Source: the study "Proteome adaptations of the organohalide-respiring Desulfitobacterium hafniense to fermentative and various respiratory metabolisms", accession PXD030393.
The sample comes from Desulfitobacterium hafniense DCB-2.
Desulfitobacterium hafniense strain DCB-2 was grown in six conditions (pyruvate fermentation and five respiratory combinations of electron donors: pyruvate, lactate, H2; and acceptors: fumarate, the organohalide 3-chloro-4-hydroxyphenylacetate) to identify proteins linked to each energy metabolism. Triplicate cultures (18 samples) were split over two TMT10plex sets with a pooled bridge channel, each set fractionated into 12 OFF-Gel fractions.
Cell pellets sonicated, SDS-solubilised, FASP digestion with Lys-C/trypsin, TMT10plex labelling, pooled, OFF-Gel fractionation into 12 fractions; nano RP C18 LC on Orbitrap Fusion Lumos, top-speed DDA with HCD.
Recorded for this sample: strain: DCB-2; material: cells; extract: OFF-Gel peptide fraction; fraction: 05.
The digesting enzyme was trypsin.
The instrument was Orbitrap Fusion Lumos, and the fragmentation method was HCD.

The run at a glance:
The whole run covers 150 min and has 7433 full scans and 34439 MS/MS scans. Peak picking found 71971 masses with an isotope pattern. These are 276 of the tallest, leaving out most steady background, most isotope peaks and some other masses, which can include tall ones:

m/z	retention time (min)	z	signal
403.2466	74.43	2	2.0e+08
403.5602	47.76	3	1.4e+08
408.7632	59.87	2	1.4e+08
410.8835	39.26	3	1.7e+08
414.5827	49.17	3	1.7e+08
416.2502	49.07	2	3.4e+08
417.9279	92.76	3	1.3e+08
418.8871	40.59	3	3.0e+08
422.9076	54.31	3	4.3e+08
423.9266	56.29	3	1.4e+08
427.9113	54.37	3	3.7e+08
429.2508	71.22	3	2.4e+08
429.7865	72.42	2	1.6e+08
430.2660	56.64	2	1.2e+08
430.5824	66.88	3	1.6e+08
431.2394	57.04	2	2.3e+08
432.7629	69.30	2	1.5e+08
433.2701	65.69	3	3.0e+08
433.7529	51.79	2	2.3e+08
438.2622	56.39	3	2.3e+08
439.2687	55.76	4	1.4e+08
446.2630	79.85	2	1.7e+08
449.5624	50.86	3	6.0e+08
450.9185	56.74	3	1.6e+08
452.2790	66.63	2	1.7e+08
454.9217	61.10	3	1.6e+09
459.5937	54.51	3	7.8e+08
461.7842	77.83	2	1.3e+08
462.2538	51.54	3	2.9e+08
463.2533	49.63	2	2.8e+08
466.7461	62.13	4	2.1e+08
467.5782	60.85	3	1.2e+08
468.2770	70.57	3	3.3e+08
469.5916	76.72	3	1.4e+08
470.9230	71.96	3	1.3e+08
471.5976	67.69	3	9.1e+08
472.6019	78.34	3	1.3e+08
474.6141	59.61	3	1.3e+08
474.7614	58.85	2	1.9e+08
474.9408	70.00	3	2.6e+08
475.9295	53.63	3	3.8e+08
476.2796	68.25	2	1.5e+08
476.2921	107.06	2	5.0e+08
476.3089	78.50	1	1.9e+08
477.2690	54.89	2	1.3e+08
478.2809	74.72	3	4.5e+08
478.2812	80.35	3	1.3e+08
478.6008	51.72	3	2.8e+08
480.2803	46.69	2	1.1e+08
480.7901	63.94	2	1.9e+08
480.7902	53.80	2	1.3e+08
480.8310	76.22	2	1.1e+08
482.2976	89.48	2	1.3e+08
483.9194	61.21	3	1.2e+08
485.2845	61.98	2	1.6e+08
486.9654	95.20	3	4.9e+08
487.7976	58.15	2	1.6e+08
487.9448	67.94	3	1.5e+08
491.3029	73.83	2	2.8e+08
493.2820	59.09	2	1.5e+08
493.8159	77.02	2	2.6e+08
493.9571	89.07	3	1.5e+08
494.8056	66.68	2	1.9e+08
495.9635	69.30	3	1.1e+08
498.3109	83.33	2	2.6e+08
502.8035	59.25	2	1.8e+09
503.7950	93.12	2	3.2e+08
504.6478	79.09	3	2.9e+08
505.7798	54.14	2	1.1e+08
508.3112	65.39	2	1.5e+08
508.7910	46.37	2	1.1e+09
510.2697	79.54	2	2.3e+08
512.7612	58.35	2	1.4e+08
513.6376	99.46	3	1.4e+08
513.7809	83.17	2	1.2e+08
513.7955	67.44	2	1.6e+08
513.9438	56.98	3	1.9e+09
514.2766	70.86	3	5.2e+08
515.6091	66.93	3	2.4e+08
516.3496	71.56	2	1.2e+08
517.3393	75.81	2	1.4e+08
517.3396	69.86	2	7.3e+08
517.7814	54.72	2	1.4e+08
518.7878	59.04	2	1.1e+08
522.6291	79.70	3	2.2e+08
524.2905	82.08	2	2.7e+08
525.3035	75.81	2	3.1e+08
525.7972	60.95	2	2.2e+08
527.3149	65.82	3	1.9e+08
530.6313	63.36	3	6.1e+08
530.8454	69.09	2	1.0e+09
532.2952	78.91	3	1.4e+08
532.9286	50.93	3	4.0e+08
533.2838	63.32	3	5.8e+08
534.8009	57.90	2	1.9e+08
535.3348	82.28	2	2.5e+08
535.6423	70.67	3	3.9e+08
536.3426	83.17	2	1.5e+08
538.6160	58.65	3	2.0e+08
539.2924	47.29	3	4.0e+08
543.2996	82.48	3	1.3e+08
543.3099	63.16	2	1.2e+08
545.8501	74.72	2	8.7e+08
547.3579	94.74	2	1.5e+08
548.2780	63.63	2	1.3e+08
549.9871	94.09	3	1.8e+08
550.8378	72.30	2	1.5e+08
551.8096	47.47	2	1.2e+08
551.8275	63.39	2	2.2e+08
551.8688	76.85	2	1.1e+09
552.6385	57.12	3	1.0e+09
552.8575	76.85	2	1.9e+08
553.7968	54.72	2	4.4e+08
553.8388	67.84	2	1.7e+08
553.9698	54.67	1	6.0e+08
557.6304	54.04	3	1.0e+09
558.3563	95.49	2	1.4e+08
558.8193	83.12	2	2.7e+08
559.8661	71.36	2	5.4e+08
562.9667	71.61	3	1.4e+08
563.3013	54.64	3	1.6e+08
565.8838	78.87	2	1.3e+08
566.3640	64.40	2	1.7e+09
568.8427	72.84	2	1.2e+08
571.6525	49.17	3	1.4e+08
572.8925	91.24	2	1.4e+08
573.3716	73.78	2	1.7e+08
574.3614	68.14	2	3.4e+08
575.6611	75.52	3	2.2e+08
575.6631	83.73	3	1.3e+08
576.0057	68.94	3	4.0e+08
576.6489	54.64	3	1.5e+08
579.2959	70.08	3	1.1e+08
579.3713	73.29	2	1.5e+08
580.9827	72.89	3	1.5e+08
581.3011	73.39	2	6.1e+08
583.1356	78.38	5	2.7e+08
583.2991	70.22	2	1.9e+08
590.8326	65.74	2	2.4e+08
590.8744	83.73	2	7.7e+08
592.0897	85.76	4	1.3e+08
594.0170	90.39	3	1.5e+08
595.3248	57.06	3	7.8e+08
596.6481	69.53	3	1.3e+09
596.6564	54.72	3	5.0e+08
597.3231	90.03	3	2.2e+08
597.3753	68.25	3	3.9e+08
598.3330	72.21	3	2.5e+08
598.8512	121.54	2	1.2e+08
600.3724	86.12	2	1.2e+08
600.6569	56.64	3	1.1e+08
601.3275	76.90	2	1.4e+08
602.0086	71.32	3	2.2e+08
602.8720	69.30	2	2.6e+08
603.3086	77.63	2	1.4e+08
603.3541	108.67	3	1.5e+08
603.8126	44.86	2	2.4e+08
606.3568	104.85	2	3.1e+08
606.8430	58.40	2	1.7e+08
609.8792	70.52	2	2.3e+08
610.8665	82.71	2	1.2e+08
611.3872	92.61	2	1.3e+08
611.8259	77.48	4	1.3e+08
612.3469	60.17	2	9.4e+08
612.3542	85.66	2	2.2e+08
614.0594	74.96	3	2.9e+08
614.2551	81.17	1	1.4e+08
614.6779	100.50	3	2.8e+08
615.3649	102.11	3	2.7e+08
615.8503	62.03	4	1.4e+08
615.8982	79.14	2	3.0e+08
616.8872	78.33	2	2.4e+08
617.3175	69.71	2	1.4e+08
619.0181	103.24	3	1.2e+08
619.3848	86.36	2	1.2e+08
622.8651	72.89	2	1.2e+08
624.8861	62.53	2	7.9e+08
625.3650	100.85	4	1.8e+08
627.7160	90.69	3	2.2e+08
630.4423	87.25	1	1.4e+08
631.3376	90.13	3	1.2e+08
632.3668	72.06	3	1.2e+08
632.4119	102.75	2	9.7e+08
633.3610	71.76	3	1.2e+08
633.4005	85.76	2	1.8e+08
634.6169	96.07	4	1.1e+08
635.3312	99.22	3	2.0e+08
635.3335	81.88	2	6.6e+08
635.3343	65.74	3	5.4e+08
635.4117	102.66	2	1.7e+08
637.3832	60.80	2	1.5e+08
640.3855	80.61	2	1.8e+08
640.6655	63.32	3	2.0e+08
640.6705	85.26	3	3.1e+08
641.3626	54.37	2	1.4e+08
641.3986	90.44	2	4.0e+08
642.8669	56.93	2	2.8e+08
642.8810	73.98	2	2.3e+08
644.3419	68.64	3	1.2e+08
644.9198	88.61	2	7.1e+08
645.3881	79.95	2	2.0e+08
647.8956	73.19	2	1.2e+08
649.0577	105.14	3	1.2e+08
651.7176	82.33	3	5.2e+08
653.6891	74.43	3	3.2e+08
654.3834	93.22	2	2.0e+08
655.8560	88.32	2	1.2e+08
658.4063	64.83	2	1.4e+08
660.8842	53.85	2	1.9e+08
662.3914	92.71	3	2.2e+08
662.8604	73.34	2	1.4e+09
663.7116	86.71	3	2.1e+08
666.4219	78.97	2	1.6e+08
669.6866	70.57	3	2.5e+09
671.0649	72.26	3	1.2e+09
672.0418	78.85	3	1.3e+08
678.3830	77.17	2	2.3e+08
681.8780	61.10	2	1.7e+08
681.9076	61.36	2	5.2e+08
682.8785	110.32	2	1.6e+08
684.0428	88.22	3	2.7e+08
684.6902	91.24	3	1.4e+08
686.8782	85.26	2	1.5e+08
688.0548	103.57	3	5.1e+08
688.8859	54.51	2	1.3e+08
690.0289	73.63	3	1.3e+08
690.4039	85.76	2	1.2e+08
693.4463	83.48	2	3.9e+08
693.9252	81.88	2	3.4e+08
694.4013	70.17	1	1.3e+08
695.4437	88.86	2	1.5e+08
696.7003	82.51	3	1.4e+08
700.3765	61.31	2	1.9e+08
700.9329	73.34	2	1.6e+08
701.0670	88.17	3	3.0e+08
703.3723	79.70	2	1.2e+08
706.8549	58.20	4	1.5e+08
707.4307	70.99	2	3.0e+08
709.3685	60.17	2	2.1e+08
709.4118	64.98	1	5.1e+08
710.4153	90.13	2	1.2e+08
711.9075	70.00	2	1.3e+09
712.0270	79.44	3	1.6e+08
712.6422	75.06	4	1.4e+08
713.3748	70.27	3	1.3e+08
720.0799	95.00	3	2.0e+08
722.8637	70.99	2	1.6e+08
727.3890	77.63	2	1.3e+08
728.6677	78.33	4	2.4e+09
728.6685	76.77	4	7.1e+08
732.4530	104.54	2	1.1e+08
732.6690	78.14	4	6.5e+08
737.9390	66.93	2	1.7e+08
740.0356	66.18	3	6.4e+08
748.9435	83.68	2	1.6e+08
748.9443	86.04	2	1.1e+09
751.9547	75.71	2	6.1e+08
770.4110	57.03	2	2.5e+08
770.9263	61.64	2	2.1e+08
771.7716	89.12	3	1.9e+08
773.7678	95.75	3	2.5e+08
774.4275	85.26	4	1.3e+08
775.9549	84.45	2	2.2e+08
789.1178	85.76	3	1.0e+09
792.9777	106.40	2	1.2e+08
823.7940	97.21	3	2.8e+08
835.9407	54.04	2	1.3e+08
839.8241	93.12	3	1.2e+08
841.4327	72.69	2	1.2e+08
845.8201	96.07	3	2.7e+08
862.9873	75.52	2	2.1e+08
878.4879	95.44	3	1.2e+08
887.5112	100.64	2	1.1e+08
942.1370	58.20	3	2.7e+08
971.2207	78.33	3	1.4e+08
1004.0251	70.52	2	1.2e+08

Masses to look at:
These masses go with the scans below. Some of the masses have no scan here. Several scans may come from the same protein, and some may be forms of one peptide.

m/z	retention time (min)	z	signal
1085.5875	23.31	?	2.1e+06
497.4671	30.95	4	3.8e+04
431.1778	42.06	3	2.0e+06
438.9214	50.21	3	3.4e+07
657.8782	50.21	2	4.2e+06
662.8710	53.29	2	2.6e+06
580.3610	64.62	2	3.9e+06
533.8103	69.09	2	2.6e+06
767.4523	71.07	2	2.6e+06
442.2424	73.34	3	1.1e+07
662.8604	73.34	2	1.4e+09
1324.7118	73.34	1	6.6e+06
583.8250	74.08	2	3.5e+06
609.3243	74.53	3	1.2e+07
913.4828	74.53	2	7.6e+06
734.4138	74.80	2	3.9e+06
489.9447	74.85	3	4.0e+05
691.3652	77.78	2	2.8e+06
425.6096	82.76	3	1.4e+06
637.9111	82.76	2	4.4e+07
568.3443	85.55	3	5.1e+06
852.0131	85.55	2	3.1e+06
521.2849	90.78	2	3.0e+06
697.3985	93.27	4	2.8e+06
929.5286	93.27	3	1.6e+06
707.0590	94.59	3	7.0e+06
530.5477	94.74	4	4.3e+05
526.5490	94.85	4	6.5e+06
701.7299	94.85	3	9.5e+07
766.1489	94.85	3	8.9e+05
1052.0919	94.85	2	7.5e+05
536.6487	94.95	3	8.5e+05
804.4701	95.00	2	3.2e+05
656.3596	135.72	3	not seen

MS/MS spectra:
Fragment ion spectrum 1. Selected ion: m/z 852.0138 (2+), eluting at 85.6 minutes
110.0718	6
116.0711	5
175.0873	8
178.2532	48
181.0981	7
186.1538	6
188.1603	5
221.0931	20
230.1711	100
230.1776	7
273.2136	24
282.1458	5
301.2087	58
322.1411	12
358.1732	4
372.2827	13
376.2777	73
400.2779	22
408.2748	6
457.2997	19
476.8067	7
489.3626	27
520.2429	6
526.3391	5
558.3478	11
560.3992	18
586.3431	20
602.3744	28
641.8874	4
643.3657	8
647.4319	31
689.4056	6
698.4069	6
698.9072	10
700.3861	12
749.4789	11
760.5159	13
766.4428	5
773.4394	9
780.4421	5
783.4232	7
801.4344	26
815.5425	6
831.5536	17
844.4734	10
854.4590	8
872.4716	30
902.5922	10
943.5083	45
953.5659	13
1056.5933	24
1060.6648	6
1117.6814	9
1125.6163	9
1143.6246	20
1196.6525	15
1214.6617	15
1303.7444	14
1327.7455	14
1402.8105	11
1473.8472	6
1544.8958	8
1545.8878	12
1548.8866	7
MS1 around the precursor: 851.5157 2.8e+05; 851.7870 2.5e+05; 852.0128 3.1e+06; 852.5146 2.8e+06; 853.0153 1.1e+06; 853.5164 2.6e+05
Proposed peptide: (+229.16)-AVGEGGTAALSAIK(+229.16) (0.99)
Protein: Thioredoxin-disulfide reductase (Dhaf_2475, B8FU89)
Ions assigned:
tag ion: 230.17
a1: 273.21
b1: 301.21
a2: 372.28
y1: 376.28
b2: 400.28
b3: 457.30
y2: 489.36
a4: 558.35
y3: 560.40
b4: 586.34
b5: 643.37
y4: 647.43
b6: 700.39
y5: 760.52
a7: 773.44
b7-H2O: 783.42
b7: 801.43
y6: 831.55
a8: 844.47
b8-H2O: 854.46
b8: 872.47
y7: 902.59
b9: 943.51
b10: 1056.59
y9: 1060.66
y10: 1117.68
b11-H2O: 1125.62
b11: 1143.62
b12-H2O: 1196.65
b12: 1214.66
y12: 1303.74
b13: 1327.75
y13: 1402.81

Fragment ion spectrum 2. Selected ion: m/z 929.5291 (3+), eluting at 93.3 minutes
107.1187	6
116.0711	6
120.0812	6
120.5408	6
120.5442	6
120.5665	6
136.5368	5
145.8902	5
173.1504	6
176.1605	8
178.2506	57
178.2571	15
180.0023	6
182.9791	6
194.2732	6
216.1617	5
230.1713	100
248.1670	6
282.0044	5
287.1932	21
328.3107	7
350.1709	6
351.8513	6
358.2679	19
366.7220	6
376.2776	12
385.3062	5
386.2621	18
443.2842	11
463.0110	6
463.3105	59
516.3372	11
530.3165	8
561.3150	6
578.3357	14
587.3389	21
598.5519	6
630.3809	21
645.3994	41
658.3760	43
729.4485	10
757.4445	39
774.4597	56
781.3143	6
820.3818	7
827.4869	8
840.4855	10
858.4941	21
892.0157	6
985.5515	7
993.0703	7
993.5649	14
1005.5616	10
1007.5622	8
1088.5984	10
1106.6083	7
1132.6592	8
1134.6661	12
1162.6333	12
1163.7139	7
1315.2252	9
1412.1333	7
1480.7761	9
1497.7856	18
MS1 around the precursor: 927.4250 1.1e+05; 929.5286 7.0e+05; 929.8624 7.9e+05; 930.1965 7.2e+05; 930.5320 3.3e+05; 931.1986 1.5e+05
Proposed peptide: (+229.16)-GVGSGAVTFTLYDGTK(+229.16)PVDSK(+229.16) (0.99)
Protein: Putative cell wall binding repeat 2-containing protein (Dhaf_4483, B8FWI6)
Ions assigned:
immonium F: 120.08
tag ion: 230.17
b1: 287.19
internal TFT: 350.17
a2: 358.27
y1: 376.28
b2: 386.26
b3: 443.28
y2: 463.31
internal GTK(+229.16): 516.34
b4: 530.32
y3-NH3: 561.32
y3: 578.34
b5: 587.34
a6: 630.38
y8(2+): 645.40
b6: 658.38
a7: 729.45
b7: 757.44
y5: 774.46
b8-H2O: 840.49
b8: 858.49
b9: 1005.56
b10-H2O: 1088.60
b10: 1106.61
b19(2+): 1162.63
b13: 1497.79

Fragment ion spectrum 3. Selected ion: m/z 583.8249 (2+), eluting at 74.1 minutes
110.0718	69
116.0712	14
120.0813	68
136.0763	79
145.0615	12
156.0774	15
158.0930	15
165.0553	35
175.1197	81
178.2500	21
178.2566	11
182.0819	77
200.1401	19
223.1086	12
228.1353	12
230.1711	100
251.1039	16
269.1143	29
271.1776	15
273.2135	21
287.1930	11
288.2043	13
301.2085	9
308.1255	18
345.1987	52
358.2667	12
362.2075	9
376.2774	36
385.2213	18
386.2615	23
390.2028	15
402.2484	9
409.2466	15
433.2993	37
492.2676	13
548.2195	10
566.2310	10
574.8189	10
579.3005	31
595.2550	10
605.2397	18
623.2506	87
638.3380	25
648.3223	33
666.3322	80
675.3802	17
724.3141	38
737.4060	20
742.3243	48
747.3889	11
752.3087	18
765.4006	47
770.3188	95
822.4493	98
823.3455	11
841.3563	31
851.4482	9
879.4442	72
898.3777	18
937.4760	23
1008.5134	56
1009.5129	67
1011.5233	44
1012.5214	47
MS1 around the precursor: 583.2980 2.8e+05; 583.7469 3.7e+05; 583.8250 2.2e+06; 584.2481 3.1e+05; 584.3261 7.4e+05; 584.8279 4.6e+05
Proposed peptide: (+229.16)-DFSSVNIR (0.99)
Protein: Putative cell wall binding repeat 2-containing protein (Dhaf_4483, B8FWI6)
Ions assigned:
immonium F: 120.08
y1-NH3: 158.09
y1: 175.12
tag ion: 230.17
y2-NH3: 271.18
y2: 288.20
b1: 345.20
y3-NH3: 385.22
y3: 402.25
b2: 492.27
parent-H2O(2+): 574.82
b3: 579.30
a4: 638.34
b4-H2O: 648.32
b4: 666.33
y6: 675.38
a5: 737.41
b5-H2O: 747.39
b5: 765.40
y7: 822.45
a6: 851.45
b6: 879.44

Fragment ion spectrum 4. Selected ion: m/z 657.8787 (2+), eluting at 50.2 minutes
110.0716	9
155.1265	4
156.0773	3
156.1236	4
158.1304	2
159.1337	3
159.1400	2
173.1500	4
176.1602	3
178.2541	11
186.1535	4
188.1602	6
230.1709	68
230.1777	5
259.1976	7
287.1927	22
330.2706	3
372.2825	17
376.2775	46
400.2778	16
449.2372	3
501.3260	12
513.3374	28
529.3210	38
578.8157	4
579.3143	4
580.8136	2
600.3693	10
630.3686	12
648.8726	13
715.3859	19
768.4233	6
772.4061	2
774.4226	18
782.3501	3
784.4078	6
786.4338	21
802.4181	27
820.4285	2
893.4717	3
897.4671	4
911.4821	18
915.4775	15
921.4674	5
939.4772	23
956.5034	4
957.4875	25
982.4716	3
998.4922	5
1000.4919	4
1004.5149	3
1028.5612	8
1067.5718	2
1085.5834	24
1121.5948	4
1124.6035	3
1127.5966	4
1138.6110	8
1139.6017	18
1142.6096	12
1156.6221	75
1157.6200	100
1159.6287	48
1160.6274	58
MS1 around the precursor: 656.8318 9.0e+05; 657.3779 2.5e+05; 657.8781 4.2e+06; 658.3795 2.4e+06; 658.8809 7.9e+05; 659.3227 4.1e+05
Proposed peptide: (+229.16)-GLEEGSHK(+229.16) (0.99)
Protein: Glycerol-3-phosphate dehydrogenase [NAD(P)+] (gpsA, Q24VA4)
Ions assigned:
immonium H: 110.07
tag ion: 230.17
a1: 259.20
b1: 287.19
a2: 372.28
y1: 376.28
b2: 400.28
y6-H2O(2+): 449.24
a3: 501.33
y2: 513.34
b3: 529.32
y3: 600.37
parent-H2O(2+): 648.87
b5: 715.39
y5-H2O: 768.42
a6: 774.42
b6-H2O: 784.41
y5: 786.43
b6: 802.42
y6-H2O: 897.47
a7: 911.48
y6: 915.48
b7-H2O: 921.47
b7: 939.48
y7: 1028.56

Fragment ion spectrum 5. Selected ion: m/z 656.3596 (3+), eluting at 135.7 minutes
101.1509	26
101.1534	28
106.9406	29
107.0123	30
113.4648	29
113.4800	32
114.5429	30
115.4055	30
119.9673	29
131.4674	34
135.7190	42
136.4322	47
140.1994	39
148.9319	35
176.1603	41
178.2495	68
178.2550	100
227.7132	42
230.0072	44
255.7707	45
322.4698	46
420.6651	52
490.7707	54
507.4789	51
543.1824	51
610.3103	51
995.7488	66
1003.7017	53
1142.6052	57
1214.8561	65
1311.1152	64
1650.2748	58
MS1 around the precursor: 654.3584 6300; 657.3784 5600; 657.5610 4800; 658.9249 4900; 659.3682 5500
Proposed peptide: (+229.16)-RTGQAGEGRASQYLSR as its M+1 isotope (0.60) / another sequence or form (0.40)
Protein: Peptidase M28 (Dhaf_4201, B8FTW6), if the peptide is right
Ions assigned:
y8(2+): 490.77
b9: 1142.61

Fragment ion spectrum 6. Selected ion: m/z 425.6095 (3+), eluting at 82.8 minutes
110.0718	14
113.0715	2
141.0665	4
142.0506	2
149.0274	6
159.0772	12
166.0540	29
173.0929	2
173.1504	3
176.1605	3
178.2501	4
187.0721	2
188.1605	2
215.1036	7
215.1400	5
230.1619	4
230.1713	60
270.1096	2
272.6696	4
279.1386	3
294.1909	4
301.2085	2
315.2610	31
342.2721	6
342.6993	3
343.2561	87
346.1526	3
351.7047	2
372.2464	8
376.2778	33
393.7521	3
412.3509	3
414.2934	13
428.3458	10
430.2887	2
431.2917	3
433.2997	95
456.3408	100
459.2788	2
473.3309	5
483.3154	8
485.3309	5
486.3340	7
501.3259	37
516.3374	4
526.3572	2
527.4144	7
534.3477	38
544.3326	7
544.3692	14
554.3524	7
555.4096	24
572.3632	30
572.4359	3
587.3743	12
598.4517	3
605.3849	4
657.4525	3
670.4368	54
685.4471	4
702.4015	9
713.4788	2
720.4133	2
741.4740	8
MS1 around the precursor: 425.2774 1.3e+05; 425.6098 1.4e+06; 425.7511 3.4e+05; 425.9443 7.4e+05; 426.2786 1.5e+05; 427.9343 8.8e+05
Proposed peptide: (+229.16)-ILVN(+0.98)ATGK(+229.16) (0.99)
Protein: Putative cell wall binding repeat 2-containing protein (Dhaf_4483, B8FWI6)
Ions assigned:
internal TG-H2O: 141.07
internal TG: 159.08
internal AT: 173.09
internal N(+0.98)A: 187.07
internal VN(+0.98): 215.10
tag ion: 230.17
y4-H2O(2+): 294.19
a1: 315.26
b1: 343.26
y5-H2O(2+): 351.70
y1: 376.28
a2: 428.35
y2: 433.30
b2: 456.34
y3-H2O: 516.34
a3: 527.41
y3: 534.35
b3: 555.41
y4-H2O: 587.37
y4: 605.38
b4: 670.44
y5-H2O: 702.40
a5: 713.48
y5: 720.41
b5: 741.47

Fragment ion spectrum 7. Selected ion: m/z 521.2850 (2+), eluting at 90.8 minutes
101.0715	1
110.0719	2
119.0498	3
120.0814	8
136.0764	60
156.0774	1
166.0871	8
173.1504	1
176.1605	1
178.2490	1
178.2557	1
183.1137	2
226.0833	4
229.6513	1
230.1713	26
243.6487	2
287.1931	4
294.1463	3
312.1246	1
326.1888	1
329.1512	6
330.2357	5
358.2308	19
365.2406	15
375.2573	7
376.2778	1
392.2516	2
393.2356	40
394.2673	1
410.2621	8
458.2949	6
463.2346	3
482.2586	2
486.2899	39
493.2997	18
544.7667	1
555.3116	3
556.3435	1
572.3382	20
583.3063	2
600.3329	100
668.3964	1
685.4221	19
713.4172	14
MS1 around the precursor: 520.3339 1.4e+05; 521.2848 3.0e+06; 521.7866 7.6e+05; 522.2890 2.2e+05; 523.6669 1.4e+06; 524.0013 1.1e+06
Proposed peptide: (+229.16)-GAQNIYF (0.99)
Protein: Putative cell wall binding repeat 2-containing protein (Dhaf_4483, B8FWI6)
Ions assigned:
immonium Q: 101.07
immonium F: 120.08
immonium Y: 136.08
y1: 166.09
tag ion: 230.17
b1: 287.19
y2: 329.15
a2: 330.24
b2: 358.23
a3: 458.29
b3: 486.29
a4: 572.34
b4-NH3: 583.31
b4: 600.33
a5: 685.42
b5: 713.42

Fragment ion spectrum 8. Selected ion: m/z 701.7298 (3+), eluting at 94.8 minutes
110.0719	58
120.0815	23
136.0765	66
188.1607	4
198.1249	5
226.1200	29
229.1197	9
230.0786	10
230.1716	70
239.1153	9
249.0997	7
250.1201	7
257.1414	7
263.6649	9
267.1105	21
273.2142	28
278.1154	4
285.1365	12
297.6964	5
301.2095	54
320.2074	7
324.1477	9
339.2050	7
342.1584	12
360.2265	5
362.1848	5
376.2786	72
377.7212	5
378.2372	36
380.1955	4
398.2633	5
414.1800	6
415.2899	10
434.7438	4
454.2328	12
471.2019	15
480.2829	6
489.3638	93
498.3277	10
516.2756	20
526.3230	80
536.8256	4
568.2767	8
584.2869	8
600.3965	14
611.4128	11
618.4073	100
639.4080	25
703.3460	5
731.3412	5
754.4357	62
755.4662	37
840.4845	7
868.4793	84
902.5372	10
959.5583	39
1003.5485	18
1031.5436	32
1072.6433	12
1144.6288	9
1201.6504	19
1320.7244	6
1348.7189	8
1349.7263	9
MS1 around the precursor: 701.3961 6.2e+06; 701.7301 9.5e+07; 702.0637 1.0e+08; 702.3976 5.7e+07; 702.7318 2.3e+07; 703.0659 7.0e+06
Proposed peptide: (+229.16)-APQIDNYLGFHEIK(+229.16) (0.99)
Protein: Thioredoxin-disulfide reductase (Dhaf_2475, B8FU89)
Ions assigned:
immonium H: 110.07
immonium F: 120.08
immonium Y: 136.08
internal PQ-CO: 198.12
internal PQ: 226.12
internal ID: 229.12
internal DN: 230.08
tag ion: 230.17
internal HE-CO: 239.12
internal HE-H2O: 249.10
internal NY-CO: 250.12
internal FH-CO: 257.14
internal HE: 267.11
a1: 273.21
internal NY: 278.12
internal FH: 285.14
b1: 301.21
internal PQI: 339.21
internal GFH: 342.16
internal HEI-H2O: 362.18
y1: 376.28
y4(2+): 378.24
internal HEI: 380.20
b2: 398.26
internal FHE: 414.18
internal PQID: 454.23
internal GFHE: 471.20
y6(2+): 480.28
y2: 489.36
a3: 498.33
b3: 526.32
y7(2+): 536.83
internal PQIDN: 568.28
y3-H2O: 600.40
a4: 611.41
y3: 618.41
b4: 639.41
internal PQIDNY: 731.34
b5: 754.44
y4: 755.47
a6: 840.48
b6: 868.48
y5: 902.54
y6: 959.56
a7: 1003.55
b7: 1031.54
y7: 1072.64
b8: 1144.63
b9: 1201.65
a10: 1320.72
b10: 1348.72
b10 M+1: 1349.73

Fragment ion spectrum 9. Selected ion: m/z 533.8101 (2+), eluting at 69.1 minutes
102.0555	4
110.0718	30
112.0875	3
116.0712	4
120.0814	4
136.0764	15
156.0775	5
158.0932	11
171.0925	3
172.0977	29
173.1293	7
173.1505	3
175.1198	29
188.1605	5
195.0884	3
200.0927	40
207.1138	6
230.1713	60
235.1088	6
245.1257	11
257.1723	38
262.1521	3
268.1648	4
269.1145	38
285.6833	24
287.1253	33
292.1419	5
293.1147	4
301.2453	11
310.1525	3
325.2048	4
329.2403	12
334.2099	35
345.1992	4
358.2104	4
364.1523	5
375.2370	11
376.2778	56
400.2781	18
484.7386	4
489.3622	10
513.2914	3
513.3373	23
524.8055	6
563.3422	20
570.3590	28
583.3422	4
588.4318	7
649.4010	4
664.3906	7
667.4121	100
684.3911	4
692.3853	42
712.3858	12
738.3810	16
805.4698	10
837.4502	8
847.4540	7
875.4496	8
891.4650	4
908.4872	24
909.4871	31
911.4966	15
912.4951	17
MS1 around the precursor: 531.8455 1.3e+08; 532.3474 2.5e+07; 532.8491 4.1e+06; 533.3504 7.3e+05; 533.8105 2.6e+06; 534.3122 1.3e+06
Proposed peptide: (+229.16)-VAYELSR (0.99)
Protein: Glycerol-3-phosphate dehydrogenase [NAD(P)+] (gpsA, Q24VA4)
Ions assigned:
immonium E: 102.06
immonium R-NH3: 112.09
immonium Y: 136.08
y1-NH3: 158.09
y1: 175.12
tag ion: 230.17
y2-NH3: 245.13
y2: 262.15
a1: 301.25
b1: 329.24
y3-NH3: 358.21
internal AYE: 364.15
y3: 375.24
b2: 400.28
parent-H2O(2+): 524.81
b3: 563.34
a4: 664.39
b4: 692.39
y6: 738.38
b5: 805.47

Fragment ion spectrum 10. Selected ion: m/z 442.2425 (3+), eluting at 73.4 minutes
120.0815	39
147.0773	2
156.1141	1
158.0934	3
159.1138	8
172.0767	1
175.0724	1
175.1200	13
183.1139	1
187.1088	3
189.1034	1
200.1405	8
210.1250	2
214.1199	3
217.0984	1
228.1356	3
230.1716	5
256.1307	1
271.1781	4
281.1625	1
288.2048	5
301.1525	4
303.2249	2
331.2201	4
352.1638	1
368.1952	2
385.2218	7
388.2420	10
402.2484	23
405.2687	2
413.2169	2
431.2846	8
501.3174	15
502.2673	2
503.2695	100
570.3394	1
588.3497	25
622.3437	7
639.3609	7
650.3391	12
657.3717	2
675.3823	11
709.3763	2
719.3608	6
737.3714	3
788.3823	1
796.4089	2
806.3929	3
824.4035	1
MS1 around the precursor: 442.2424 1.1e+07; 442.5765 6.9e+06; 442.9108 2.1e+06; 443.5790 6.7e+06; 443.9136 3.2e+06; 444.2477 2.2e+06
Compared with scan 3, the neutral mass is about 158.07 Da heavier. Shared peaks include scan 3's y1, y2, y3 and y6. Moved by the same mass: that scan's b1 to 503.27 (b3 here), b2 to 650.34 (b4 here), b3 to 737.37 (b5 here), b4 to 824.40 (b6 here).
Proposed peptide: (+229.16)-TGDFSSVNIR (0.99)
Protein: Putative cell wall binding repeat 2-containing protein (Dhaf_4483, B8FWI6)
Ions assigned:
immonium F: 120.08
internal SS-CO: 147.08
y1-NH3: 158.09
internal SV-CO: 159.11
internal SS: 175.07
y1: 175.12
internal SV: 187.11
internal NI-CO: 200.14
internal VN: 214.12
internal NI: 228.14
tag ion: 230.17
y2-NH3: 271.18
y2: 288.20
internal SVN: 301.15
a1: 303.22
b1: 331.22
y3-NH3: 385.22
b2: 388.24
y3: 402.25
y4: 501.32
b3: 503.27
y5-H2O: 570.34
y5: 588.35
a4: 622.34
b4: 650.34
y6-H2O: 657.37
y6: 675.38
a5: 709.38
b5-H2O: 719.36
b5: 737.37
a6: 796.41
b6-H2O: 806.39
b6: 824.40

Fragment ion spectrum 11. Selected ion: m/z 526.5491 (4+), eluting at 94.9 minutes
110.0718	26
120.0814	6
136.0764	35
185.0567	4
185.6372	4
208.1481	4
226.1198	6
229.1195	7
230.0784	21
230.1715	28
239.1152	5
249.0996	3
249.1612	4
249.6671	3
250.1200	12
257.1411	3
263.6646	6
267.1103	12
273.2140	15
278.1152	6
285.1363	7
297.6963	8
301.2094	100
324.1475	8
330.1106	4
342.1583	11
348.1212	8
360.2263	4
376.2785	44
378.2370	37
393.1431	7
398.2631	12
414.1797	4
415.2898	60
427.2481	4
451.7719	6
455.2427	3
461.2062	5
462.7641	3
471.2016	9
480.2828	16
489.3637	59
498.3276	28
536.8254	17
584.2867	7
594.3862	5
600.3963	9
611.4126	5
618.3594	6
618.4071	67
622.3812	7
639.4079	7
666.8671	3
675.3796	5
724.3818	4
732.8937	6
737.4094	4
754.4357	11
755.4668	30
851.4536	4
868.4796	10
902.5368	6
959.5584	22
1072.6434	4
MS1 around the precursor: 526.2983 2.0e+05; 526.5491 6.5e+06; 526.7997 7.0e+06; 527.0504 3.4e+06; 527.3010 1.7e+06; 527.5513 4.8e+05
The same neutral mass as scan 8, at another charge and at about the same time. Shared peaks include scan 8's y3, y4, y4(2+), y5, y6, y6(2+), y7 and y7(2+).
Proposed peptide: (+229.16)-APQIDNYLGFHEIK(+229.16) (0.99)
Protein: Thioredoxin-disulfide reductase (Dhaf_2475, B8FU89)
Ions assigned:
immonium H: 110.07
immonium F: 120.08
immonium Y: 136.08
internal PQ: 226.12
internal ID: 229.12
internal DN: 230.08
tag ion: 230.17
internal HE-CO: 239.12
internal HE-H2O: 249.10
internal NY-CO: 250.12
internal FH-CO: 257.14
internal HE: 267.11
a1: 273.21
internal NY: 278.12
internal FH: 285.14
b1: 301.21
internal GFH: 342.16
y1: 376.28
y4(2+): 378.24
internal DNY: 393.14
b2: 398.26
internal FHE: 414.18
y5(2+): 451.77
internal LGFH: 455.24
internal GFHE: 471.20
y6(2+): 480.28
y2: 489.36
a3: 498.33
y7(2+): 536.83
y3-H2O: 600.40
a4: 611.41
y8(2+): 618.36
y3: 618.41
b4-NH3: 622.38
b4: 639.41
y9-NH3(2+): 666.87
y9(2+): 675.38
y10-NH3(2+): 724.38
y10(2+): 732.89
b5-NH3: 737.41
b5: 754.44
y4: 755.47
b6-NH3: 851.45
b6: 868.48
y5: 902.54
y6: 959.56
y7: 1072.64

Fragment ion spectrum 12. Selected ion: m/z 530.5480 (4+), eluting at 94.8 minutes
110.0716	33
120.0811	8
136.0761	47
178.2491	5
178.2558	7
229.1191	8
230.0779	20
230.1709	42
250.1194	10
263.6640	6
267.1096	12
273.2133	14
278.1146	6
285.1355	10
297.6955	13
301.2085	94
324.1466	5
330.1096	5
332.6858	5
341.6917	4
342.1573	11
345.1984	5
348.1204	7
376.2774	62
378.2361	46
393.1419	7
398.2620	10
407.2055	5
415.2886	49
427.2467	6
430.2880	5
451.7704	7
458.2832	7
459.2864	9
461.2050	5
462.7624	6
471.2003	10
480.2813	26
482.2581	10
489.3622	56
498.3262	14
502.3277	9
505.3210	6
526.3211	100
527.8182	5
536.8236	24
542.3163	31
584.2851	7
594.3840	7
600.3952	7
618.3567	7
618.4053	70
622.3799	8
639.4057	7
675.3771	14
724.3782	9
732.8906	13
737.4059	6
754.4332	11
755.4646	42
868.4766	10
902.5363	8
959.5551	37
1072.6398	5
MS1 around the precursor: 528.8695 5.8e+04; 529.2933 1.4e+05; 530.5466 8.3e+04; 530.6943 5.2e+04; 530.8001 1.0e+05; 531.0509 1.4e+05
Proposed peptide: unidentified

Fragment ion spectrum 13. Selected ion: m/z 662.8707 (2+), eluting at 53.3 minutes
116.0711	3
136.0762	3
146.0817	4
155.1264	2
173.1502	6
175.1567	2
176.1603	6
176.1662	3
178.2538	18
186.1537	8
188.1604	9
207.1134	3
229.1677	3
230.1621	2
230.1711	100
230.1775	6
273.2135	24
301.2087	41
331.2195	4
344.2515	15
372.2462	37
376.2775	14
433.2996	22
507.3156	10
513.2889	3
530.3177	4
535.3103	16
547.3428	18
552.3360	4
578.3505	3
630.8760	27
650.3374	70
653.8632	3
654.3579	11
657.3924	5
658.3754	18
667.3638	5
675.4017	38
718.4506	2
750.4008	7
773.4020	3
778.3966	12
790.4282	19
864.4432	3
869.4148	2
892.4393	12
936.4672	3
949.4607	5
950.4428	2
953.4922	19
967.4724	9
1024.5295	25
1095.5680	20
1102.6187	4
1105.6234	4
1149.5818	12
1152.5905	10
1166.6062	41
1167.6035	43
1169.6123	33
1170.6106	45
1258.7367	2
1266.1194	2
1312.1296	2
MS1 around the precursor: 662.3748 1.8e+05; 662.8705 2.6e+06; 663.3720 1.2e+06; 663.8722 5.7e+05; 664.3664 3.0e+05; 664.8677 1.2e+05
Proposed peptide: (+229.16)-AAYDQNGK(+229.16) (0.99)
Protein: Putative cell wall binding repeat 2-containing protein (Dhaf_4483, B8FWI6)
Ions assigned:
immonium Y: 136.08
tag ion: 230.17
a1: 273.21
b1: 301.21
a2: 344.25
b2: 372.25
y1: 376.28
y2: 433.30
a3: 507.32
y3-NH3: 530.32
b3: 535.31
y3: 547.34
b4: 650.34
parent-H2O(2+): 653.86
parent-NH3(2+): 654.36
y4-H2O: 657.39
y4-NH3: 658.38
y4: 675.40
a5: 750.40
y5-NH3: 773.40
b5: 778.40
y5: 790.43
a6: 864.44
b6: 892.44
y6-NH3: 936.47
b7: 949.46
y6: 953.49
y7: 1024.53

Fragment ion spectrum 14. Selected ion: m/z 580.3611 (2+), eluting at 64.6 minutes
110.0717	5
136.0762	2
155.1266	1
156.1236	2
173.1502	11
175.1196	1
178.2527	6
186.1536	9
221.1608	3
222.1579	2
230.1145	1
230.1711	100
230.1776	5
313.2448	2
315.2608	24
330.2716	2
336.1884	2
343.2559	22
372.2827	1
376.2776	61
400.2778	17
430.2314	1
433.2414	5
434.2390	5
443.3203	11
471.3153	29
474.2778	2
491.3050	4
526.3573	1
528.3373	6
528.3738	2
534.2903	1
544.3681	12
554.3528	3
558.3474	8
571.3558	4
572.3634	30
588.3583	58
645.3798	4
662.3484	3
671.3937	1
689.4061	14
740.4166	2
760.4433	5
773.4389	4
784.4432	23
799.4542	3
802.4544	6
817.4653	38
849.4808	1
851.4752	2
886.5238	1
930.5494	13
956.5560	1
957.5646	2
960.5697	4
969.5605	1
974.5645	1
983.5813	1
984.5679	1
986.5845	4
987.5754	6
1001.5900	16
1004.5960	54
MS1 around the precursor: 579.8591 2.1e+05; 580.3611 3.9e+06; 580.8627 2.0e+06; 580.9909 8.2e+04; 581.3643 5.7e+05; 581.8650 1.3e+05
Proposed peptide: (+229.16)-IGATPDK(+229.16) (0.99)
Protein: Uncharacterized protein (Dhaf_0247, B8G0P6)
Ions assigned:
internal GAT: 230.11
tag ion: 230.17
a1: 315.26
b1: 343.26
a2: 372.28
y1: 376.28
b2: 400.28
a3: 443.32
b3: 471.32
y2-NH3: 474.28
y2: 491.31
a4: 544.37
b4-H2O: 554.35
parent-H2O(2+): 571.36
b4: 572.36
y3: 588.36
y4-H2O: 671.39
y4: 689.41
y5: 760.44
b6: 784.44
y6-H2O: 799.45
y6: 817.47

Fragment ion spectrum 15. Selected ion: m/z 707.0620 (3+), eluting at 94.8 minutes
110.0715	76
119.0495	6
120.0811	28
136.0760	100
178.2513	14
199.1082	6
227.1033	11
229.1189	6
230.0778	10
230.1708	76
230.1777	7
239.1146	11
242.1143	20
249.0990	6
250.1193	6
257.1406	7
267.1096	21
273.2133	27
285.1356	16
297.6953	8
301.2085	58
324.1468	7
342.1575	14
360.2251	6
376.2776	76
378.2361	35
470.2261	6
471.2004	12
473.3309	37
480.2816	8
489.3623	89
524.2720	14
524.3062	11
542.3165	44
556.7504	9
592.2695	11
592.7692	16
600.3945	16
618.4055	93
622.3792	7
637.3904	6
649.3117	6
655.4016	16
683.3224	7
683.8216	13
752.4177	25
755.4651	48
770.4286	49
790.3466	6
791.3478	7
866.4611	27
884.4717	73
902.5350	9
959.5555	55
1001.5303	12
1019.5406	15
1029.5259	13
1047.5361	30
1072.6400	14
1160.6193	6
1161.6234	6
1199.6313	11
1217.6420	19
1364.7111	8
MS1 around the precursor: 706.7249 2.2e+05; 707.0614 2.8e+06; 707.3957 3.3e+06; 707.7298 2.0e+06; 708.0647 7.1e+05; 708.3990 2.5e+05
Compared with scan 8, this peptide measures about 16.00 Da heavier. Recurring here: scan 8's y2, y3, y4, y4(2+), y5, y6, y6(2+) and y7. Shifted by that mass: that scan's b3 to 542.32, b4 to 655.40, b5 to 770.43, b6 to 884.47, b7 to 1047.54.
Proposed peptide: (+229.16)-AP(+15.99)QIDNYLGFHEIK(+229.16) (0.75) / another sequence or form (0.25)
Protein: Thioredoxin-disulfide reductase (Dhaf_2475, B8FU89), if the peptide is right
Ions assigned:
immonium H: 110.07
immonium F: 120.08
immonium Y: 136.08
internal ID: 229.12
internal DN: 230.08
tag ion: 230.17
internal HE-CO: 239.11
internal P(+15.99)Q: 242.11
internal HE-H2O: 249.10
internal FH-CO: 257.14
internal HE: 267.11
a1: 273.21
internal FH: 285.14
b1: 301.21
internal GFH: 342.16
y1: 376.28
y4(2+): 378.24
internal P(+15.99)QID: 470.23
internal GFHE: 471.20
y6(2+): 480.28
y2: 489.36
b3-H2O: 524.31
b3: 542.32
y3-H2O: 600.39
y3: 618.41
b4-H2O: 637.39
b4: 655.40
b5-H2O: 752.42
y4: 755.47
b5: 770.43
b6-H2O: 866.46
b6: 884.47
y5: 902.54
y6: 959.56
a7: 1019.54
b7-H2O: 1029.53
b7: 1047.54
y7: 1072.64
b8: 1160.62
b8 M+1: 1161.62
b9-H2O: 1199.63
b9: 1217.64
b10: 1364.71

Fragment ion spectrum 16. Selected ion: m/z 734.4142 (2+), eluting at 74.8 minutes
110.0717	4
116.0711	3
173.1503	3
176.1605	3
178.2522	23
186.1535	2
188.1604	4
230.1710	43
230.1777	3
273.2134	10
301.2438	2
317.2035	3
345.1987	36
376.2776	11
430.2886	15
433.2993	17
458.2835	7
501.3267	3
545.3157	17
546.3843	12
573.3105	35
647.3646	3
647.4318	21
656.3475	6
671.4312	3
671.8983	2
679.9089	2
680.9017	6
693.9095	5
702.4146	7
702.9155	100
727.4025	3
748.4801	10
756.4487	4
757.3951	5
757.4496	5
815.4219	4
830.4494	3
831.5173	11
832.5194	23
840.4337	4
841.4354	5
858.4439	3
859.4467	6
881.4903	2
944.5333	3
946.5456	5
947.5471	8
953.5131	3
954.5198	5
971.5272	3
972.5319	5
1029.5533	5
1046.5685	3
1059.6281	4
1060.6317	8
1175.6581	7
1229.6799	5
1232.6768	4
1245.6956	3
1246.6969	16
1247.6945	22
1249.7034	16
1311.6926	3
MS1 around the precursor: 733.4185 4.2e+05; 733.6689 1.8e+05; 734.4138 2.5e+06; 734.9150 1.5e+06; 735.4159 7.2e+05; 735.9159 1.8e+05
Proposed peptide: (+229.16)-DIDM(+15.99)TTLGK(+229.16) (0.99)
Protein: Putative cell wall binding repeat 2-containing protein (Dhaf_4483, B8FWI6)
Ions assigned:
tag ion: 230.17
a1: 317.20
b1: 345.20
y1: 376.28
a2: 430.29
y2: 433.30
b2: 458.28
a3: 545.32
y3: 546.38
b3: 573.31
y4: 647.43
b4-CH4SO: 656.35
parent-CH4SO(2+): 702.41
y5: 748.48
b5-CH4SO: 757.40
y6-CH4SO: 831.52
b6-CH4SO: 858.44
y7-CH4SO: 946.55
b7-CH4SO: 971.53
y8-CH4SO: 1059.63

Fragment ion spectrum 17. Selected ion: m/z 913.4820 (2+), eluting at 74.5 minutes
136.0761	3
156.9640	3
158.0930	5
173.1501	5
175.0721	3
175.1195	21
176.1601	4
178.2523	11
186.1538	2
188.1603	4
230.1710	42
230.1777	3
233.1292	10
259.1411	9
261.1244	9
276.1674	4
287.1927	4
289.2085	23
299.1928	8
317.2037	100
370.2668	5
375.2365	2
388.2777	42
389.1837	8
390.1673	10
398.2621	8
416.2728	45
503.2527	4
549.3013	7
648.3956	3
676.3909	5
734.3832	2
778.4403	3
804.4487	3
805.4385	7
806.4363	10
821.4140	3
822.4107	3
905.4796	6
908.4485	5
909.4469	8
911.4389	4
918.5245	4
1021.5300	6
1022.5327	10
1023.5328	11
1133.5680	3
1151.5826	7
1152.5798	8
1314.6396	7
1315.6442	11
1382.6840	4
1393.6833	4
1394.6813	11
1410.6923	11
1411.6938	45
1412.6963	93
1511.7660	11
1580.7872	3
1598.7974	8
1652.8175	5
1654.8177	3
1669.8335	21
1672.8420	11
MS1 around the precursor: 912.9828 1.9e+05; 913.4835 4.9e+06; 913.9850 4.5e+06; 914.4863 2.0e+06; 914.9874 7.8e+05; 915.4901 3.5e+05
Proposed peptide: (+229.16)-SVPYQ(+0.98)LSSGQSSVTR (0.99)
Protein: Putative cell wall binding repeat 2-containing protein (Dhaf_4483, B8FWI6)
Ions assigned:
immonium Y: 136.08
y1-NH3: 158.09
internal SS: 175.07
y1: 175.12
tag ion: 230.17
internal PY-CO: 233.13
y2-NH3: 259.14
internal PY: 261.12
y2: 276.17
a1: 289.21
b1: 317.20
y3: 375.24
a2: 388.28
internal PYQ(+0.98): 390.17
b2-H2O: 398.26
b2: 416.27
internal PYQ(+0.98)L: 503.25
y5: 549.30
a4: 648.40
b4: 676.39
y7: 734.38
b5: 805.44
y8: 821.41
y8 M+1: 822.41
y9: 908.45
b6: 918.52
y10: 1021.53
y13: 1410.69

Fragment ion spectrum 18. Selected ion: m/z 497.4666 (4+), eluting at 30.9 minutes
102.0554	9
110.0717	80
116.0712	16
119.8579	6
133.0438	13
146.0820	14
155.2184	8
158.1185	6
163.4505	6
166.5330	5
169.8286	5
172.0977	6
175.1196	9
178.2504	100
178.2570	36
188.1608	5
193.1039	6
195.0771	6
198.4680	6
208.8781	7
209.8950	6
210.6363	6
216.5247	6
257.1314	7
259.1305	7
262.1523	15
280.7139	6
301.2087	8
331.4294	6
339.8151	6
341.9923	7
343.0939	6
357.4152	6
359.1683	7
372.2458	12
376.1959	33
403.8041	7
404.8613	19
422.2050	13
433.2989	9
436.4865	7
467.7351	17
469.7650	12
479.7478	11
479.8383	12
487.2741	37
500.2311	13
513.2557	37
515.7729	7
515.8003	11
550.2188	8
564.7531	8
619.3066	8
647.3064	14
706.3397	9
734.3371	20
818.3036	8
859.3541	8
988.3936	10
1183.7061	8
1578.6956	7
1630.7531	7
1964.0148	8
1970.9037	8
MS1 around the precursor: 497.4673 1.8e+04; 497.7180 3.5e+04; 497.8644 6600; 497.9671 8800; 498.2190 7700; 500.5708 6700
Proposed peptide: (+229.16)-AADC(+57.02)SHQEGC(+57.02)EHNSR (0.99)
Protein: Cobalamin synthesis protein P47K (Dhaf_0046, B8FY10)
Ions assigned:
immonium E: 102.06
immonium H: 110.07
immonium C(cam): 133.04
y1: 175.12
y4(2+): 257.13
y2: 262.15
b1: 301.21
y3-NH3: 359.17
b2: 372.25
y3: 376.20
b3: 487.27
b7(2+): 500.23
y4: 513.26
y9-NH3(2+): 550.22
b8(2+): 564.75
a4: 619.31
b4: 647.31
a5: 706.34
b5: 734.34
y7: 859.35
y8: 988.39

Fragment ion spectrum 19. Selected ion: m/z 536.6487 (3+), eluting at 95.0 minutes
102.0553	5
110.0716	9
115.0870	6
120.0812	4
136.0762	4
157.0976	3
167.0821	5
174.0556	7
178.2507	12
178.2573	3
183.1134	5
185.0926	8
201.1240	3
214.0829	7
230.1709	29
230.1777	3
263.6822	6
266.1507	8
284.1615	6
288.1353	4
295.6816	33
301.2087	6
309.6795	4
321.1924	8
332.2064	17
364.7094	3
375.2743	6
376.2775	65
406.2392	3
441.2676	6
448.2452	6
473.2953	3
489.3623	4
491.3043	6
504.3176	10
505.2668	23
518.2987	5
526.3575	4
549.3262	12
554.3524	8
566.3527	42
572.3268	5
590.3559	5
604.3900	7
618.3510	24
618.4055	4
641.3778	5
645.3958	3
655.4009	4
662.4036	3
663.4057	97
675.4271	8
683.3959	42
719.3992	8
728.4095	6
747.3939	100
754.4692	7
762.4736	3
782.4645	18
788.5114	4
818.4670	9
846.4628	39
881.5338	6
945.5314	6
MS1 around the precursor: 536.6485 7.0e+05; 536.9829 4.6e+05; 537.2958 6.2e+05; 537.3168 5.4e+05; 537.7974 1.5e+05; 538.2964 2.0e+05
Proposed peptide: (+229.16)-AM(+15.99)GIEVVPW(+3.99)K(+229.16) (0.90)
Protein: Thioredoxin-disulfide reductase (Dhaf_2475, B8FU89)
Ions assigned:
immonium E: 102.06
tag ion: 230.17
internal PW(+3.99): 288.14
b1: 301.21
y3(2+): 332.21
y1: 376.28
b3-CH4SO: 441.27
b2: 448.25
b3: 505.27
y2-NH3: 549.33
b4-CH4SO: 554.35
y2: 566.35
a4: 590.36
b4: 618.35
y3-H2O: 645.40
y3: 663.41
b5-CH4SO: 683.40
a5: 719.40
b5: 747.39
y4: 762.47
b6-CH4SO: 782.46
a6: 818.47
b6: 846.46
b7-CH4SO: 881.53
b7: 945.53

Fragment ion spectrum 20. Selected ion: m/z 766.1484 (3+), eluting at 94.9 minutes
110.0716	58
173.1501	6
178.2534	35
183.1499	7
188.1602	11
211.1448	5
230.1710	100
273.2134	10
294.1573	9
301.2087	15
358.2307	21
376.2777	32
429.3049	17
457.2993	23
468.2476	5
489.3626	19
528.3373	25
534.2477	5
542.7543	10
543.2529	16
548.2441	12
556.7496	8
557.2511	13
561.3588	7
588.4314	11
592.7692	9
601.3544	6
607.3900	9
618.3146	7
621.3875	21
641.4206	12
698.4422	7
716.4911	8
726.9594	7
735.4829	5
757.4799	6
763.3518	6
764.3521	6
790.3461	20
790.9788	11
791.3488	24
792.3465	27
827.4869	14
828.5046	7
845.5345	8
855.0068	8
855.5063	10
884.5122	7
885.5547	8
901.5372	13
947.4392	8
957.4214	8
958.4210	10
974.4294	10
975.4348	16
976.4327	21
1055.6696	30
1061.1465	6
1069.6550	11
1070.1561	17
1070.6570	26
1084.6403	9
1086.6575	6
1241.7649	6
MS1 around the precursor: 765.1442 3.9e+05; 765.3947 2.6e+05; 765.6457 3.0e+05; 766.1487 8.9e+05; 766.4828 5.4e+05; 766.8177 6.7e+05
Proposed peptide: (+229.16)-AGVALGEGK(+229.16)PLEQVLK(+229.16) (0.99)
Protein: Glycerol-3-phosphate dehydrogenase [NAD(P)+] (gpsA, Q24VA4)
Ions assigned:
tag ion: 230.17
a1: 273.21
b1: 301.21
b2: 358.23
y1: 376.28
a3: 429.30
b3: 457.30
internal PLEQ: 468.25
y2: 489.36
b4: 528.34
y3: 588.43
internal GEGK(+229.16): 601.35
b9(2+): 621.39
b5: 641.42
b6: 698.44
y4: 716.49
y9(2+): 735.48
b12(2+): 790.98
b7: 827.49
y5: 845.53
b13(2+): 855.01
b13(2+) M+1: 855.51
b8: 884.51
y7: 1055.67
b9: 1241.76

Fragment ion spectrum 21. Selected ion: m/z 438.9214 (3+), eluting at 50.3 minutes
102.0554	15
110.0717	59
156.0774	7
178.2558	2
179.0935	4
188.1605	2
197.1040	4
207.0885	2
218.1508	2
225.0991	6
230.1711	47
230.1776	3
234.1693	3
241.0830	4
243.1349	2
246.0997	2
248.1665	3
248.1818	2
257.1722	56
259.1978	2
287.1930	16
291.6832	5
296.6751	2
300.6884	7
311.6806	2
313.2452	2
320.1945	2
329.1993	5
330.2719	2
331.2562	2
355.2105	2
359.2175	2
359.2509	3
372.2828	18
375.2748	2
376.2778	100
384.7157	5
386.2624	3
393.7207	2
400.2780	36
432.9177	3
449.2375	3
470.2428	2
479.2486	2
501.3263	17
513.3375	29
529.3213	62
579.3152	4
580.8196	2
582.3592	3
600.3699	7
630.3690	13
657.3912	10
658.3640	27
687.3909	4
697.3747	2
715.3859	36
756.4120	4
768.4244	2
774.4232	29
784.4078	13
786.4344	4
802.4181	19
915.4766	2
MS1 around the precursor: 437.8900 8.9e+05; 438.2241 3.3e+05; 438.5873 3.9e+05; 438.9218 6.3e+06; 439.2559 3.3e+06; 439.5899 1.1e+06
The same neutral mass as scan 4, in a different charge state and at about the same time. The peaks in common include that scan's b3, b5, b6, y1, y2, y3, y5 and y6.
Proposed peptide: (+229.16)-GLEEGSHK(+229.16) (0.99)
Protein: Glycerol-3-phosphate dehydrogenase [NAD(P)+] (gpsA, Q24VA4)
Ions assigned:
immonium E: 102.06
immonium H: 110.07
internal SH-CO: 197.10
internal SH-H2O: 207.09
internal SH: 225.10
tag ion: 230.17
internal LE: 243.13
y2(2+): 257.17
a1: 259.20
b1: 287.19
y3-H2O(2+): 291.68
y3(2+): 300.69
y4-H2O(2+): 320.19
y4(2+): 329.20
y1-NH3: 359.25
a2: 372.28
y1: 376.28
y5-H2O(2+): 384.72
y5(2+): 393.72
b2: 400.28
parent-H2O(3+): 432.92
y6-H2O(2+): 449.24
b7(2+): 470.24
a3: 501.33
y2: 513.34
b3: 529.32
y3-H2O: 582.36
y3: 600.37
a4: 630.37
y4: 657.39
b4: 658.36
a5: 687.39
b5-H2O: 697.37
b5: 715.39
y5-H2O: 768.42
a6: 774.42
b6-H2O: 784.41
y5: 786.43
b6: 802.42
y6: 915.48

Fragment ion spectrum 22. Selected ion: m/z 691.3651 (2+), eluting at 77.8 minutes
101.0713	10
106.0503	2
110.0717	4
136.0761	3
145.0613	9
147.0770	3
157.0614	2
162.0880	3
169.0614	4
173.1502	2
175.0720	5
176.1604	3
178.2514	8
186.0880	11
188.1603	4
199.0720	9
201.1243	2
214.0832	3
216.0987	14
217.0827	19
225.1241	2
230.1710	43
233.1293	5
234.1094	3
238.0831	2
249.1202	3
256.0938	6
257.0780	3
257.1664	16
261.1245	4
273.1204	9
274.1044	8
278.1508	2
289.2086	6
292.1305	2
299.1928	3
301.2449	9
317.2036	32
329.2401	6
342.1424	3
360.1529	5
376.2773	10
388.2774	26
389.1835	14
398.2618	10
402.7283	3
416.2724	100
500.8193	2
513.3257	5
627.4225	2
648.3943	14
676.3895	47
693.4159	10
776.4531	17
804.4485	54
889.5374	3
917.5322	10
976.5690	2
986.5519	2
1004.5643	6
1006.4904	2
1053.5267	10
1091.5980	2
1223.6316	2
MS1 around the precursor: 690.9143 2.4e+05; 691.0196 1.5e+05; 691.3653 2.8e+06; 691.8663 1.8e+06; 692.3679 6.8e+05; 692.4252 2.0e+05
Against scan 17, this peptide measures about 444.23 Da lighter. Recurring here: that scan's b1, b2 and b4.
Proposed peptide: (+229.16)-SVPYQLSSGQS (0.99)
Protein: Putative cell wall binding repeat 2-containing protein (Dhaf_4483, B8FWI6)
Ions assigned:
immonium Q: 101.07
y1: 106.05
immonium Y: 136.08
internal SG: 145.06
internal SS-CO: 147.08
internal SS-H2O: 157.06
internal SS: 175.07
internal GQ: 186.09
internal LS: 201.12
y2-H2O: 216.10
y2-NH3: 217.08
tag ion: 230.17
internal PY-CO: 233.13
y2: 234.11
internal PY: 261.12
y3-H2O: 273.12
y3-NH3: 274.10
a1: 289.21
internal YQ: 292.13
b1: 317.20
y4-H2O: 360.15
a2: 388.28
internal PYQ: 389.18
b2-H2O: 398.26
b2: 416.27
b3: 513.33
a4: 648.39
b4: 676.39
a5: 776.45
b5: 804.45
a6: 889.54
b6: 917.53
a7: 976.57
b7-H2O: 986.55
b7: 1004.56
b8: 1091.60

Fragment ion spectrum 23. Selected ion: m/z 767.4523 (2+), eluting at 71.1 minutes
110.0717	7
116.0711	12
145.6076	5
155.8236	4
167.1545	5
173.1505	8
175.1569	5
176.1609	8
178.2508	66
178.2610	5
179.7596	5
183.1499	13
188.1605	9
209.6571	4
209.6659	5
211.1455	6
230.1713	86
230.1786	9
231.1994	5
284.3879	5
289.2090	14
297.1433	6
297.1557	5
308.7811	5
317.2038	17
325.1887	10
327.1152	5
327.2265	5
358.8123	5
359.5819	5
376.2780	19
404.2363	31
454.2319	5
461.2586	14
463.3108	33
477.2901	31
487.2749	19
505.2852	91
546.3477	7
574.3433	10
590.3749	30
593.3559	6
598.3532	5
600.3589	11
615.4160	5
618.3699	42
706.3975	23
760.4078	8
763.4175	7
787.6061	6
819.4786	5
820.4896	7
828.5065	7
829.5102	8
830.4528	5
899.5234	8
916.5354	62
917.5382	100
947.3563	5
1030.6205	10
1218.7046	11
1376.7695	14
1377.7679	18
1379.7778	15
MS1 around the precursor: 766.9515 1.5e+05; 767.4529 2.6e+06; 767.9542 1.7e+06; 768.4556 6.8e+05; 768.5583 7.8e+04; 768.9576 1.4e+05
Proposed peptide: (+229.16)-SSTIPINESK(+229.16) (0.99)
Protein: Transcriptional regulator, MerR family (Dhaf_4233, B8FUH0)
Ions assigned:
internal IP-CO: 183.15
internal IP: 211.15
tag ion: 230.17
a1: 289.21
b1: 317.20
internal PIN: 325.19
y1: 376.28
b2: 404.24
internal PINE: 454.23
y2: 463.31
a3: 477.29
b3-H2O: 487.27
b3: 505.29
y3-H2O: 574.34
a4: 590.37
b4-H2O: 600.36
b4: 618.37
y4: 706.40
y5: 819.48
b6: 828.51
y6: 916.54

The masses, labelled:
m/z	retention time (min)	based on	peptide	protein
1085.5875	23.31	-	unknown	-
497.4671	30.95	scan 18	(+229.16)-AADC(+57.02)SHQEGC(+57.02)EHNSR	Cobalamin synthesis protein P47K (B8FY10)
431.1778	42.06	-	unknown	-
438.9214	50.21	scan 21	(+229.16)-GLEEGSHK(+229.16)	gpsA
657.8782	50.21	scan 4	(+229.16)-GLEEGSHK(+229.16)	gpsA
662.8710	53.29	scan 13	(+229.16)-AAYDQNGK(+229.16)	Putative cell wall binding repeat 2-containing protein (B8FWI6)
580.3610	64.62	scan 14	(+229.16)-IGATPDK(+229.16)	Uncharacterized protein (B8G0P6)
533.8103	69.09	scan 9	(+229.16)-VAYELSR	gpsA
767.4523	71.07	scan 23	(+229.16)-SSTIPINESK(+229.16)	Transcriptional regulator, MerR family (B8FUH0)
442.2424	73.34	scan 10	(+229.16)-TGDFSSVNIR	Putative cell wall binding repeat 2-containing protein (B8FWI6)
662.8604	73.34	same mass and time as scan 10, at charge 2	(+229.16)-TGDFSSVNIR	Putative cell wall binding repeat 2-containing protein (B8FWI6)
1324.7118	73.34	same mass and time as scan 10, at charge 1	(+229.16)-TGDFSSVNIR	Putative cell wall binding repeat 2-containing protein (B8FWI6)
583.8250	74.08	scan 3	(+229.16)-DFSSVNIR	Putative cell wall binding repeat 2-containing protein (B8FWI6)
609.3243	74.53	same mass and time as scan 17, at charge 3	(+229.16)-SVPYQ(+0.98)LSSGQSSVTR	Putative cell wall binding repeat 2-containing protein (B8FWI6)
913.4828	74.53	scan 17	(+229.16)-SVPYQ(+0.98)LSSGQSSVTR	Putative cell wall binding repeat 2-containing protein (B8FWI6)
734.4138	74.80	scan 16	(+229.16)-DIDM(+15.99)TTLGK(+229.16)	Putative cell wall binding repeat 2-containing protein (B8FWI6)
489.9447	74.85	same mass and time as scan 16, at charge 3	(+229.16)-DIDM(+15.99)TTLGK(+229.16)	Putative cell wall binding repeat 2-containing protein (B8FWI6)
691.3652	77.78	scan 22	(+229.16)-SVPYQLSSGQS	Putative cell wall binding repeat 2-containing protein (B8FWI6)
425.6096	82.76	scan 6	(+229.16)-ILVN(+0.98)ATGK(+229.16)	Putative cell wall binding repeat 2-containing protein (B8FWI6)
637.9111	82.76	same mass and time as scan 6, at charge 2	(+229.16)-ILVN(+0.98)ATGK(+229.16)	Putative cell wall binding repeat 2-containing protein (B8FWI6)
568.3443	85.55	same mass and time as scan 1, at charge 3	(+229.16)-AVGEGGTAALSAIK(+229.16)	Thioredoxin-disulfide reductase (B8FU89)
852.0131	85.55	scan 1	(+229.16)-AVGEGGTAALSAIK(+229.16)	Thioredoxin-disulfide reductase (B8FU89)
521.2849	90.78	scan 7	(+229.16)-GAQNIYF	Putative cell wall binding repeat 2-containing protein (B8FWI6)
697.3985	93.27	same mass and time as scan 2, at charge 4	(+229.16)-GVGSGAVTFTLYDGTK(+229.16)PVDSK(+229.16)	Putative cell wall binding repeat 2-containing protein (B8FWI6)
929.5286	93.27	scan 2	(+229.16)-GVGSGAVTFTLYDGTK(+229.16)PVDSK(+229.16)	Putative cell wall binding repeat 2-containing protein (B8FWI6)
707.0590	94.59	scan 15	(+229.16)-AP(+15.99)QIDNYLGFHEIK(+229.16) (uncertain)	Thioredoxin-disulfide reductase (B8FU89), if the peptide is right
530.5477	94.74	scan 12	unknown	-
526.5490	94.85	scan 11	(+229.16)-APQIDNYLGFHEIK(+229.16)	Thioredoxin-disulfide reductase (B8FU89)
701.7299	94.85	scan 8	(+229.16)-APQIDNYLGFHEIK(+229.16)	Thioredoxin-disulfide reductase (B8FU89)
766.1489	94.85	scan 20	(+229.16)-AGVALGEGK(+229.16)PLEQVLK(+229.16)	gpsA
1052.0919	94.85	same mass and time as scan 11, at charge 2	(+229.16)-APQIDNYLGFHEIK(+229.16)	Thioredoxin-disulfide reductase (B8FU89)
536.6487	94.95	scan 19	(+229.16)-AM(+15.99)GIEVVPW(+3.99)K(+229.16)	Thioredoxin-disulfide reductase (B8FU89)
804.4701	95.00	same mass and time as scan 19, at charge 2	(+229.16)-AM(+15.99)GIEVVPW(+3.99)K(+229.16)	Thioredoxin-disulfide reductase (B8FU89)
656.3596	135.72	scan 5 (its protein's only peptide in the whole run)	(+229.16)-RTGQAGEGRASQYLSR as its M+1 isotope (uncertain)	Peptidase M28 (B8FTW6), if the peptide is right (rests on one peptide)

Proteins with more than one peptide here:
- Scans 1, 8, 11 and 19: 3 peptides of Thioredoxin-disulfide reductase (Dhaf_2475, B8FU89). These scans cover residues 51-64, 78-87 and 272-285 of its 293 residues. Scan 15 may belong here too.
- Scans 2, 3, 6, 7, 10, 13, 16, 17 and 22: 9 peptides of Putative cell wall binding repeat 2-containing protein (Dhaf_4483, B8FWI6). These scans cover residues 649-656, 689-703, 712-721, 780-788, 794-801, 852-872 and 1063-1069 of its 1135 residues.
- Scans 4, 9, 20 and 21: 3 peptides of Glycerol-3-phosphate dehydrogenase [NAD(P)+] (gpsA, Q24VA4). These scans cover residues 106-113, 256-271 and 285-291 of its 352 residues.